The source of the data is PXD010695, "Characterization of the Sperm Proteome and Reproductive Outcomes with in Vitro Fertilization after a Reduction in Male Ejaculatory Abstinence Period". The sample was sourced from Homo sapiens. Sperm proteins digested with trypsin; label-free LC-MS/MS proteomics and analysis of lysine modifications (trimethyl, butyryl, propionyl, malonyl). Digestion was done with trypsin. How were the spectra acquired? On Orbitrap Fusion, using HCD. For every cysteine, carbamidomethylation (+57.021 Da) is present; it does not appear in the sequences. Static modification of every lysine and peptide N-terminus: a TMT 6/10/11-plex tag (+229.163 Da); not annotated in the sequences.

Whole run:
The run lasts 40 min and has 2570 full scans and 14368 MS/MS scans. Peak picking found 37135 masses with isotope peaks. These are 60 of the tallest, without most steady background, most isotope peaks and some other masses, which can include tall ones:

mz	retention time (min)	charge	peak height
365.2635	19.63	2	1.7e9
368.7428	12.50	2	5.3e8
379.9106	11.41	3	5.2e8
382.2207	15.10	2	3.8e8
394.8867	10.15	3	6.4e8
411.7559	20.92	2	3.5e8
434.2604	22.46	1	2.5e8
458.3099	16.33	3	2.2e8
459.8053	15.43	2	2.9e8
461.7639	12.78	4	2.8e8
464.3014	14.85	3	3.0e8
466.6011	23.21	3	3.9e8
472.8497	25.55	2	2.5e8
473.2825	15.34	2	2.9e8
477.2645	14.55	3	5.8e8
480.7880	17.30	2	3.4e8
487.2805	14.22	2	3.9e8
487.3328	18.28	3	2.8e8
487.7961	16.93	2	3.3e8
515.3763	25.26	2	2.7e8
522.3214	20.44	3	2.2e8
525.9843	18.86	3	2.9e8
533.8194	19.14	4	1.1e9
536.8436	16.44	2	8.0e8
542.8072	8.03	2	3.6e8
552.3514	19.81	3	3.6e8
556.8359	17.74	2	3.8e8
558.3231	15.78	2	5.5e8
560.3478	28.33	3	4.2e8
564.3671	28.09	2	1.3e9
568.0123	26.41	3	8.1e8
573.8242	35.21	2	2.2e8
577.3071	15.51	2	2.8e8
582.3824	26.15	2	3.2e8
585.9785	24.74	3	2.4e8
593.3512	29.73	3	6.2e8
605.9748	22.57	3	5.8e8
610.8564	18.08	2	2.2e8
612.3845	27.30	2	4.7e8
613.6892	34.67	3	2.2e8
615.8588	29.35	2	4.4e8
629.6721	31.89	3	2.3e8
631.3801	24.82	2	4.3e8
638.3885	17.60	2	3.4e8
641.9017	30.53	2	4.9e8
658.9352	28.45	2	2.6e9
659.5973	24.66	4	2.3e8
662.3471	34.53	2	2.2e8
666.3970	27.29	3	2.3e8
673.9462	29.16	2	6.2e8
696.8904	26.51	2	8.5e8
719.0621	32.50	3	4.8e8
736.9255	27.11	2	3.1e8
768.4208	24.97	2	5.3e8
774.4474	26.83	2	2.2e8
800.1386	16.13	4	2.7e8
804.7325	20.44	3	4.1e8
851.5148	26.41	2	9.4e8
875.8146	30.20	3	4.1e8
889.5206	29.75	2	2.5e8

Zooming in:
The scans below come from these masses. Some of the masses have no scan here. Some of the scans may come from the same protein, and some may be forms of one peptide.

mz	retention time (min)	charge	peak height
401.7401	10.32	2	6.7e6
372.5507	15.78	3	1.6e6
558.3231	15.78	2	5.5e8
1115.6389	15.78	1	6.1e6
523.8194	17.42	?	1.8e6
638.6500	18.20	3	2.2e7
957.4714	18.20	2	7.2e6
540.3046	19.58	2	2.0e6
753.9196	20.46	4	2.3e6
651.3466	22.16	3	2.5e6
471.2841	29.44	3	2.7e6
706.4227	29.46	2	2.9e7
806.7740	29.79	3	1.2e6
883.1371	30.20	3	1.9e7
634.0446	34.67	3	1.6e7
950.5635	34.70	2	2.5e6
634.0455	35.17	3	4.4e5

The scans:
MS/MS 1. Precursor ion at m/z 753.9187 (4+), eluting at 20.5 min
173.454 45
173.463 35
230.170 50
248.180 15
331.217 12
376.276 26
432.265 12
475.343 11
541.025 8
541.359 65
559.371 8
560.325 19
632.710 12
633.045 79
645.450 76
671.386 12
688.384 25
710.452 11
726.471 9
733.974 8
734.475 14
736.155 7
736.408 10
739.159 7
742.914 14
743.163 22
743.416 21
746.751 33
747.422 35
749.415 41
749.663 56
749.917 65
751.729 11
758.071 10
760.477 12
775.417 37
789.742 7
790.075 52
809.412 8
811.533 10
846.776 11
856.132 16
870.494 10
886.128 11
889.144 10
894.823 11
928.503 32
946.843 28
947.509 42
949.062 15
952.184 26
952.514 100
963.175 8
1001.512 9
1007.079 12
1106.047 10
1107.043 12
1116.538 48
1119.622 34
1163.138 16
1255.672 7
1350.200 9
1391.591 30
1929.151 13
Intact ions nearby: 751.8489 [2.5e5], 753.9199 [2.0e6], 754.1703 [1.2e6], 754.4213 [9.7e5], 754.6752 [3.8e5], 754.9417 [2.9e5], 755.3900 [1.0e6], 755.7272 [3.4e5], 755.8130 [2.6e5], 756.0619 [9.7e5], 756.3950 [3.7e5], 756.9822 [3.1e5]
Fragment annotation:
tag ion	230.17
b1	331.22
y1	376.28
b2	432.27
y2	475.34
y8^3+	541.36
y6^2+	559.37
b3	560.33
y10^3+	633.05
y4	645.45
y11^3+	671.39
b4	688.38
y13^3+	746.75
a5	747.42
precursor-18^4+	749.42
precursor-17^4+	749.66
precursor-17^4+ isotope	749.92
b13^3+	751.73
y5	760.48
b5	775.42
b14^3+	790.08
y8^2+	811.53
b16^3+	846.78
y17^3+	894.82
y10^2+	949.06
b7	1001.51
b8	1116.54
y13^2+	1119.62
y14^2+	1163.14
b10	1391.59
Putative peptide: TTQQSPEDCDFKKDGLVK, probability 99%
From: Cathelicidin antimicrobial peptide (CAMP, P49913)

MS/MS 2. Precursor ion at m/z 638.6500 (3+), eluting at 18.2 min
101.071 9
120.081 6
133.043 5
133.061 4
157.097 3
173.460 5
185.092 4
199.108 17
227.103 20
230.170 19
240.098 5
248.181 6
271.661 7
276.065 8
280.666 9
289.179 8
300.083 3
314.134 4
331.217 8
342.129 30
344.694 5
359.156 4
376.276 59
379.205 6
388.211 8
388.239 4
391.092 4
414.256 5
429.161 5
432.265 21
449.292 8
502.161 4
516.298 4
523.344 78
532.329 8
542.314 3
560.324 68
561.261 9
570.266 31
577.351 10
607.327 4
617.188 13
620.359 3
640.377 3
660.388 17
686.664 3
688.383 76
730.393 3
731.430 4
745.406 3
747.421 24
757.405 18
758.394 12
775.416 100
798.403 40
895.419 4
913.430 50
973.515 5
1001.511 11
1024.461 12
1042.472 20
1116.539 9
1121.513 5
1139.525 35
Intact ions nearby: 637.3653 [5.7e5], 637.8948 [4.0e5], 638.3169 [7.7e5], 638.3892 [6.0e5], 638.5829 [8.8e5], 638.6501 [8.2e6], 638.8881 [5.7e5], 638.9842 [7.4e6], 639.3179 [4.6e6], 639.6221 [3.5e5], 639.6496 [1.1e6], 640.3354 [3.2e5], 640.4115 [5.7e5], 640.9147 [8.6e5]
Against scan 1, this peptide measures about 1098.72 Da lighter. Recurring here: scan 1's b1, b2, b3, b4, b5, b7, b8 and y1. Moved by the same mass, divided by the ion's charge: scan 1's y13^2+ to 570.27 (y7^2+ here).
Fragment annotation:
imm Q	101.07
imm F	120.08
imm C(cam)	133.04
internal SP-28	157.10
internal SP	185.09
internal PE-28	199.11
internal PE	227.10
tag ion	230.17
internal DC	276.07
internal SPE	314.13
b1	331.22
internal PED	342.13
y1	376.28
internal DCD	391.09
b2-18	414.26
internal SPED	429.16
b2	432.27
internal PEDC	502.16
y2	523.34
a3	532.33
b3-18	542.31
b3	560.32
y7-18^2+	561.26
y7^2+	570.27
internal PEDCD	617.19
y3-18	620.36
a4	660.39
b4	688.38
a5	747.42
b5-18	757.41
b5-17	758.39
b5	775.42
y4	798.40
y5-18	895.42
y5	913.43
a7	973.52
b7	1001.51
y6-18	1024.46
y6	1042.47
b8	1116.54
y7-18	1121.51
y7	1139.53
Putative peptide: TTQQSPEDCDFK, probability 99%
From: Cathelicidin antimicrobial peptide (CAMP, P49913)

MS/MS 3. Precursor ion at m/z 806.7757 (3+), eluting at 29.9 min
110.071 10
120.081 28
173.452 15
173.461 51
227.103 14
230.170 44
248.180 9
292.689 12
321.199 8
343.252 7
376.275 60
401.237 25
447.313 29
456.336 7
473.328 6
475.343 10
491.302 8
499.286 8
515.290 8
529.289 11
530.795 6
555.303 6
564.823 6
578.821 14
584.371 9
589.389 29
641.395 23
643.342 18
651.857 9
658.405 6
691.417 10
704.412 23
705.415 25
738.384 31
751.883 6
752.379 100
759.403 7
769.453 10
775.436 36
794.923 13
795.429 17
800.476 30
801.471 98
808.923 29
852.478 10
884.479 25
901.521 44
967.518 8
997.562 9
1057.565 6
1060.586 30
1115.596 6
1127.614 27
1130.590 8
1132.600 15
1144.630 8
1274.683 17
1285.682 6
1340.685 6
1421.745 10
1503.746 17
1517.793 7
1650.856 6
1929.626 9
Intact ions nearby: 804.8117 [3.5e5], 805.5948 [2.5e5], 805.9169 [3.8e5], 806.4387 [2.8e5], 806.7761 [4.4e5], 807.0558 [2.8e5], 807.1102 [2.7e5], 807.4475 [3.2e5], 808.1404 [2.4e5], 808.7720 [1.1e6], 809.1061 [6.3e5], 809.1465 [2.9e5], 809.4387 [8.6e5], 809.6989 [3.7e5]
Fragment annotation:
imm H	110.07
imm F	120.08
tag ion	230.17
y3^2+	292.69
y4^2+	321.20
b1	343.25
y1	376.28
y2	447.31
b2	456.34
y7^2+	499.29
y3	584.37
y4	641.40
y11^2+	759.40
y5	769.45
b5	800.48
y6	884.48
b6	901.52
y7	997.56
b8	1127.61
y8	1144.63
b9	1274.68
b10	1421.75
y11	1517.79
Putative peptide: ILTQDTPEFFIDQGHAK, probability 99%
From: BPI fold-containing family B member 1 (BPIFB1, Q8TDL5)

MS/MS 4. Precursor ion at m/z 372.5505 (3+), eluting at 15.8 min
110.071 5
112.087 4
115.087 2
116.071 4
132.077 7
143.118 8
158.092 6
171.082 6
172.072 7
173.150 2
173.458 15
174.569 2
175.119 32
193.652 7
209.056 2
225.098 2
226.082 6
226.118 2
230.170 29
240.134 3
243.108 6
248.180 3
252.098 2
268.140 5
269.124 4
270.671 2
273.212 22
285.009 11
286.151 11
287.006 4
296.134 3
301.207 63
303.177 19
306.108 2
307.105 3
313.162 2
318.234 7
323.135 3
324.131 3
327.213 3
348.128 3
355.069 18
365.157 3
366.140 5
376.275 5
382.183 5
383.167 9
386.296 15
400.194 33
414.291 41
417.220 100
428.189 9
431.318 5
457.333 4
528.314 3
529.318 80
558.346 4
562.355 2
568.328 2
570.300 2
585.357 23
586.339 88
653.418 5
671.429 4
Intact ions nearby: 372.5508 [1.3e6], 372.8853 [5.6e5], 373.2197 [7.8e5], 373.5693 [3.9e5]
Fragment annotation:
imm R-17	112.09
y1-17	158.09
y1	175.12
tag ion	230.17
internal NQ	243.11
a1	273.21
y2-17	286.15
b1	301.21
y2	303.18
a2	386.30
y3-17	400.19
b2	414.29
y3	417.22
b3	529.32
a4	558.35
b4-18	568.33
y5-17	570.30
b4	586.34
Putative peptide: AIDGINQR, probability 99%
From: Cathelicidin antimicrobial peptide (CAMP, P49913)

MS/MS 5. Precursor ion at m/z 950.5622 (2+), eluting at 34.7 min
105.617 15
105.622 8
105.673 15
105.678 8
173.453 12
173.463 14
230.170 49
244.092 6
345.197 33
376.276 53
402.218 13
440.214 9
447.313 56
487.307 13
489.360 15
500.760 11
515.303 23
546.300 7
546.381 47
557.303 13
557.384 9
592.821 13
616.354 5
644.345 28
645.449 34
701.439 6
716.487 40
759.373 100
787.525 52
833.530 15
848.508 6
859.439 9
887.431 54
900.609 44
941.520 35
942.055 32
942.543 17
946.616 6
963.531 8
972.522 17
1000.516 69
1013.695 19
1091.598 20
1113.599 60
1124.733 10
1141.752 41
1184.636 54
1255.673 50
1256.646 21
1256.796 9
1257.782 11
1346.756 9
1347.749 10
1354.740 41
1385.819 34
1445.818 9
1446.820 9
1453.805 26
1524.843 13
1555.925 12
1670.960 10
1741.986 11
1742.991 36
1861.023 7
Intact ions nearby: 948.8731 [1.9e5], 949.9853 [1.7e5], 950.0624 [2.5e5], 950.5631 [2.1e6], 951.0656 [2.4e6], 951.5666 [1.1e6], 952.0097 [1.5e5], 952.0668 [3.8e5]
Fragment annotation:
tag ion	230.17
internal DQ	244.09
b1	345.20
y1	376.28
b2	402.22
y2	447.31
a3	487.31
b3	515.30
y3	546.38
a4	616.35
b4	644.35
y4	645.45
y5	716.49
b5	759.37
y6	787.53
a6	859.44
b6	887.43
y7	900.61
precursor-17^2+	942.06
a7	972.52
b7	1000.52
y8	1013.70
b8	1113.60
y9-17	1124.73
y9	1141.75
b9	1184.64
b10	1255.67
b11	1354.74
y11	1385.82
b12	1453.81
b13	1524.84
y13	1555.93
Putative peptide: DGLEDQLLAAVVAK, probability 99%
From: Dynein axonemal heavy chain 17 (DNAH17, Q9UFH2)

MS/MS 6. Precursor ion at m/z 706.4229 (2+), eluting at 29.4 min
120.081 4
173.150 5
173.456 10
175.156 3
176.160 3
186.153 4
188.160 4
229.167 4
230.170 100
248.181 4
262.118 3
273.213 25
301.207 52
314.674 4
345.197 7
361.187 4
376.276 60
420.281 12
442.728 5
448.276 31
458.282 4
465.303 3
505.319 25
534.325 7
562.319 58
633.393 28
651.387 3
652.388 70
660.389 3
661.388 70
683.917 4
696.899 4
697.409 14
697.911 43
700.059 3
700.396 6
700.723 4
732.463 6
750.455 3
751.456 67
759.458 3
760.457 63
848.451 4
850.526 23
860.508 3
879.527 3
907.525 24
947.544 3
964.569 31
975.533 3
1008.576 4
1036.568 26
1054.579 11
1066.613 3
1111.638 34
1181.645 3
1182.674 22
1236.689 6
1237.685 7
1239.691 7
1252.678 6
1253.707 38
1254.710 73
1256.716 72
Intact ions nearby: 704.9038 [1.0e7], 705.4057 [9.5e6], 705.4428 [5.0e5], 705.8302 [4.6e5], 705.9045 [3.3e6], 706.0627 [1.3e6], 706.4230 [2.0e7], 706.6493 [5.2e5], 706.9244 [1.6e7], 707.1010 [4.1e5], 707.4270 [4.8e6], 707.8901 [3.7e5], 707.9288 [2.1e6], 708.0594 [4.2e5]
Fragment annotation:
imm F	120.08
tag ion	230.17
internal FN	262.12
a1	273.21
b1	301.21
internal FNV	361.19
y1	376.28
a2	420.28
b2	448.28
y2	505.32
a3	534.33
b3	562.32
a4	633.39
y3	652.39
b4	661.39
precursor-17^2+	697.91
a5	732.46
y4	751.46
b5	760.46
y5	850.53
a6	879.53
b6	907.53
y6-17	947.54
y6	964.57
a7	1008.58
b7	1036.57
y7	1111.64
Putative peptide: AFNVVFEK, probability 99%
From: Dynein axonemal heavy chain 17 (DNAH17, Q9UFH2)

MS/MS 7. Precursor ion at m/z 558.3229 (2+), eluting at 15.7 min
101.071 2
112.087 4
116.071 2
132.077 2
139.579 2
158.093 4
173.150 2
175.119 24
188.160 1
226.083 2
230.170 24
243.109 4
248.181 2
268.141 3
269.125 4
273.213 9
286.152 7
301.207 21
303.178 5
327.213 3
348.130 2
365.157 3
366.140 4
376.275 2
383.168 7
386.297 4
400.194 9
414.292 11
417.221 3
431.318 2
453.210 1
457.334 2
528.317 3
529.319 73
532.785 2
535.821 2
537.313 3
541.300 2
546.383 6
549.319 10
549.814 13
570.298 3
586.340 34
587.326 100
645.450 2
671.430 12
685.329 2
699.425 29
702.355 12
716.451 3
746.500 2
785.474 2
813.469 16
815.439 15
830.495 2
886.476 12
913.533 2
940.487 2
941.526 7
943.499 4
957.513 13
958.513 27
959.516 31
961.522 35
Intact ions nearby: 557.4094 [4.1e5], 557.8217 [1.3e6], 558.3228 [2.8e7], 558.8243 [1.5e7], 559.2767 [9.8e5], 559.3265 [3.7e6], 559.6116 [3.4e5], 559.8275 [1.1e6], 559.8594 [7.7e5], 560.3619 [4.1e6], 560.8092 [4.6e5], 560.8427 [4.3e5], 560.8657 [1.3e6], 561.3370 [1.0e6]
Same neutral mass as scan 4, at another charge and at about the same time. Shared peaks include that scan's b1, b2, b3, b4, y1, y2 and y3.
Fragment annotation:
imm Q	101.07
imm R-17	112.09
y1-17	158.09
y1	175.12
tag ion	230.17
internal NQ	243.11
a1	273.21
y2-17	286.15
b1	301.21
y2	303.18
a2	386.30
y3-17	400.19
b2	414.29
y3	417.22
b3	529.32
precursor-18^2+	549.32
precursor-17^2+	549.81
y5-17	570.30
b4	586.34
y5	587.33
a5	671.43
y6-17	685.33
b5	699.43
y6	702.36
a6	785.47
b6	813.47
y7	815.44
a7	913.53
b7	941.53
Putative peptide: AIDGINQR, probability 99%
From: Cathelicidin antimicrobial peptide (CAMP, P49913)

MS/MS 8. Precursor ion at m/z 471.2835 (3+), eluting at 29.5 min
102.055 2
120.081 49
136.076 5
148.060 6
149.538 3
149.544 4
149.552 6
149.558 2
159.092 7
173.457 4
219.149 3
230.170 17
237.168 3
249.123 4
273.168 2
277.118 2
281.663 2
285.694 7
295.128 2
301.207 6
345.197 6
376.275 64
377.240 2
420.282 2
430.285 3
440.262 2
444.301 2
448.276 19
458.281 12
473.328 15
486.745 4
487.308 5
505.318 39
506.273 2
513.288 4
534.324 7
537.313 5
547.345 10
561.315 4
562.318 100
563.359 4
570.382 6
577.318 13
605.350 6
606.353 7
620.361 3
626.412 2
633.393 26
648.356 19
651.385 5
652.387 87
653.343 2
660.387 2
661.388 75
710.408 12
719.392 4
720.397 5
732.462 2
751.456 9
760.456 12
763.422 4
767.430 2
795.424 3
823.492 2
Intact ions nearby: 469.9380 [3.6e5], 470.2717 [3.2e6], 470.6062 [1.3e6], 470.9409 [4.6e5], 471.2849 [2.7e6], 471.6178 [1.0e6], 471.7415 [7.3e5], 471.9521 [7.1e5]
The same neutral mass as scan 6, at another charge and at about the same time. The peaks in common include that scan's b2, b3, b4, b5, y1, y2, y3 and y4.
Fragment annotation:
imm E	102.06
imm F	120.08
tag ion	230.17
internal FE-28	249.12
internal FE	277.12
b1	301.21
y1	376.28
a2	420.28
b2	448.28
y2-18	487.31
y2	505.32
a3	534.32
b3	562.32
a4	633.39
y3	652.39
b4	661.39
a5	732.46
y4	751.46
b5	760.46
Putative peptide: AFNVVFEK, probability 99%
From: Dynein axonemal heavy chain 17 (DNAH17, Q9UFH2)

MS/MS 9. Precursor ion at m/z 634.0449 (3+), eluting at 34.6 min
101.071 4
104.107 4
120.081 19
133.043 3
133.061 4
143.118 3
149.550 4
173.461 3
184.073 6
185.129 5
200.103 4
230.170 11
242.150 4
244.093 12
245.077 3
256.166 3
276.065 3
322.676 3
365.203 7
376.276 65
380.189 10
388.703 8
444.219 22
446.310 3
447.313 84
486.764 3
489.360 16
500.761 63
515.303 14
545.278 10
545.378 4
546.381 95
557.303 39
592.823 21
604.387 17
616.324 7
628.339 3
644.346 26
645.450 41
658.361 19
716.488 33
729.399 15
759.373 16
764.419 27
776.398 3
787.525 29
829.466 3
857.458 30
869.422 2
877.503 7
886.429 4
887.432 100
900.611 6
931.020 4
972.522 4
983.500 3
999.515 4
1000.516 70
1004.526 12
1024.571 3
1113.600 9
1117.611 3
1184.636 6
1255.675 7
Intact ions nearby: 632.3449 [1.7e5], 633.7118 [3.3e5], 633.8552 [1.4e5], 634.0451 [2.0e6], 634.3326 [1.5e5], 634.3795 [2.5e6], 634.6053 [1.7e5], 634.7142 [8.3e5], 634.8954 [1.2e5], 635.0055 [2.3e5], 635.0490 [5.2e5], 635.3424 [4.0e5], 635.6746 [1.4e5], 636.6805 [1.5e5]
The same neutral mass as scan 5, in a different charge state and at about the same time. Shared peaks include that scan's b10, y1, y2, y3, y4, y5, y6 and y7.
Fragment annotation:
imm Q	101.07
internal LA	185.13
tag ion	230.17
internal QL	242.15
internal DQ	244.09
internal ED	245.08
internal LAA	256.17
y1	376.28
y2	447.31
b3	515.30
y3	546.38
b4	644.35
y4	645.45
y5	716.49
b5	759.37
y6	787.53
b6-18	869.42
b6	887.43
y7	900.61
a7	972.52
b7	1000.52
b8	1113.60
b9	1184.64
b10	1255.68
Putative peptide: DGLEDQLLAAVVAK, probability 99%
From: Dynein axonemal heavy chain 17 (DNAH17, Q9UFH2)

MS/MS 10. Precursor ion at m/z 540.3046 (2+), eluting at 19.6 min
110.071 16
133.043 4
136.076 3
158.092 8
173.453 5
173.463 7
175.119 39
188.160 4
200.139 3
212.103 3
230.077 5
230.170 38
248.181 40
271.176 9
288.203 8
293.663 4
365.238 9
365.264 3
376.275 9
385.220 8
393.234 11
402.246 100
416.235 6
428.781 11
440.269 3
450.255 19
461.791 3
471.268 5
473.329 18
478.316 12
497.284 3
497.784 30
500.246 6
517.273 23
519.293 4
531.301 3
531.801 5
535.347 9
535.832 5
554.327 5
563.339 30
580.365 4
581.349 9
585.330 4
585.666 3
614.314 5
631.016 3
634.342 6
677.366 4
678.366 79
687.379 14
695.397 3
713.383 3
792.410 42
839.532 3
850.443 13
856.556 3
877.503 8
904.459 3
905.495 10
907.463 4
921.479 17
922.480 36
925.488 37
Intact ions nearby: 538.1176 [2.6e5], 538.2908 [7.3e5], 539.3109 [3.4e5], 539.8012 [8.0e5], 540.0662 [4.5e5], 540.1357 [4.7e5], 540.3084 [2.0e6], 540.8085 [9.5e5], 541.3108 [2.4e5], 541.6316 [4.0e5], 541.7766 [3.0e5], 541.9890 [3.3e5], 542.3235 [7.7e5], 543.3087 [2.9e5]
Fragment annotation:
imm Y	136.08
y1-17	158.09
y1	175.12
internal N[+0.9840]N	230.08
tag ion	230.17
y2-17	271.18
y2	288.20
a1	365.24
y3-17	385.22
b1	393.23
y3	402.25
b2	450.26
y4-17	500.25
y4	517.27
precursor-18^2+	531.30
a3	535.35
b3	563.34
b4	678.37
y6	687.38
b5	792.41
a6	877.50
b6	905.50
Putative peptide: YGIN[+0.9840]NIR, probability 99%
From: Phenylalanine--tRNA ligase alpha subunit (FARSA, Q9Y285)

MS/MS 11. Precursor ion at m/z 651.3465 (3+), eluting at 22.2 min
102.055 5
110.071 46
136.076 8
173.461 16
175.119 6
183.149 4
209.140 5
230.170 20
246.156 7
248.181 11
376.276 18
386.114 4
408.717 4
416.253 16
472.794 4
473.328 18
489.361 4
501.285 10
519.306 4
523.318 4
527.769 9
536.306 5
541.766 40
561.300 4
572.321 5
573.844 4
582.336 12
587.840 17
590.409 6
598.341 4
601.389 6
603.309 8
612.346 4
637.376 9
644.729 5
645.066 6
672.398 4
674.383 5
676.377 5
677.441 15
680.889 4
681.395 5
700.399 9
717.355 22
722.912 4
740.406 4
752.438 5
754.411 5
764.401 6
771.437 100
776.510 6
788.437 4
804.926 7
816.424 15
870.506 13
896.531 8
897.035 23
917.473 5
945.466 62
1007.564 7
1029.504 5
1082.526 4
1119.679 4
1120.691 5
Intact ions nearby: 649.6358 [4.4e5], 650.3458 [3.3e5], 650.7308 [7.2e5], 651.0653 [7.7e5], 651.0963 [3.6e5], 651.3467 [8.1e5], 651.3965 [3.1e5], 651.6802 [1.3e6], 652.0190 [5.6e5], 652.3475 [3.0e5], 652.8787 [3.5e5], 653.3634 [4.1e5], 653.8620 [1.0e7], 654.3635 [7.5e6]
Fragment annotation:
imm E	102.06
imm H	110.07
tag ion	230.17
y2	246.16
b7^2+	541.77
y5	561.30
b3	603.31
y6	674.38
b4	717.36
y7-17	754.41
y7	771.44
b5	816.42
y8	870.51
a6	917.47
b6	945.47
y9	1007.56
b7	1082.53
Putative peptide: NMQNVEHVPLSLDRA, probability 99%
From: Proteasome subunit beta type-1 (PSMB1, P20618)

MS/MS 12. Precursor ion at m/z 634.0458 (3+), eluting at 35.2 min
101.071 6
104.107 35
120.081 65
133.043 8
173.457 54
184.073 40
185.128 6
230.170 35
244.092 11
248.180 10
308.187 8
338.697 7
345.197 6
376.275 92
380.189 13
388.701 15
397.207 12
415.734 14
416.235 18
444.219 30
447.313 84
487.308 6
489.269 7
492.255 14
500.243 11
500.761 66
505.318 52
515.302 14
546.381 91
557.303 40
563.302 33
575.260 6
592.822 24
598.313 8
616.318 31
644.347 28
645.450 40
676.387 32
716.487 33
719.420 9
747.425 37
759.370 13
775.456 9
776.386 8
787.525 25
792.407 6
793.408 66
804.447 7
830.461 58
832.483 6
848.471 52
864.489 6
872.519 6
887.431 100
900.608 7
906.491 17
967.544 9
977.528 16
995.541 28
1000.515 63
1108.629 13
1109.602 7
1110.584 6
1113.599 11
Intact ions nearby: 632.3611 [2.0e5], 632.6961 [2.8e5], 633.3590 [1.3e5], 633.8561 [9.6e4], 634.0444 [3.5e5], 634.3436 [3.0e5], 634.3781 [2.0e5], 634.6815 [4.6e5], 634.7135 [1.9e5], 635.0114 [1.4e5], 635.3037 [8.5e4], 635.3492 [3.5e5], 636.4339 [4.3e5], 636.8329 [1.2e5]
The same precursor as scan 9. The peaks in common include that scan's b8, y1, y2, y3, y4, y5, y6 and y7.
Fragment annotation:
imm Q	101.07
tag ion	230.17
b1	345.20
y1	376.28
y2	447.31
a3	487.31
b3	515.30
y3	546.38
b4	644.35
y4	645.45
y5	716.49
b5	759.37
y6	787.53
b6	887.43
y7	900.61
b7	1000.52
b8	1113.60
Putative peptide: DGLEDQLLAAVVAK, probability 99%
From: Dynein axonemal heavy chain 17 (DNAH17, Q9UFH2)

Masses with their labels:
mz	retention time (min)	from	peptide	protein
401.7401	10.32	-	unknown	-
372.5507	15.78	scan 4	AIDGINQR	CAMP
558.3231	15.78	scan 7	AIDGINQR	CAMP
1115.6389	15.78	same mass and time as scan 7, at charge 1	AIDGINQR	CAMP
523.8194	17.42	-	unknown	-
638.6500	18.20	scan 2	TTQQSPEDCDFK	CAMP
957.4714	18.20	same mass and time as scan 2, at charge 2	TTQQSPEDCDFK	CAMP
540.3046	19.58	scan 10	YGIN[+0.9840]NIR	FARSA
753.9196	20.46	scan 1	TTQQSPEDCDFKKDGLVK	CAMP
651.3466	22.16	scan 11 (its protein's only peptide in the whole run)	NMQNVEHVPLSLDRA	PSMB1 (rests on one peptide)
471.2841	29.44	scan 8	AFNVVFEK	DNAH17
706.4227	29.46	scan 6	AFNVVFEK	DNAH17
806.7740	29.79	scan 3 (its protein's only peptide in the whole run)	ILTQDTPEFFIDQGHAK	BPIFB1 (rests on one peptide)
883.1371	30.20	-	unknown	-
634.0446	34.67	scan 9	DGLEDQLLAAVVAK	DNAH17
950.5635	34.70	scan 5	DGLEDQLLAAVVAK	DNAH17
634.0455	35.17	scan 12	DGLEDQLLAAVVAK	DNAH17

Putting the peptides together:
- Scans 1, 2, 4 and 7: 3 peptides of Cathelicidin antimicrobial peptide (CAMP, P49913). These scans cover residues 42-49 and 89-106 of its 170 residues.
- Scans 5, 6, 8, 9 and 12: 2 peptides of Dynein axonemal heavy chain 17 (DNAH17, Q9UFH2). These scans cover residues 3556-3569 and 3681-3688 of its 4462 residues.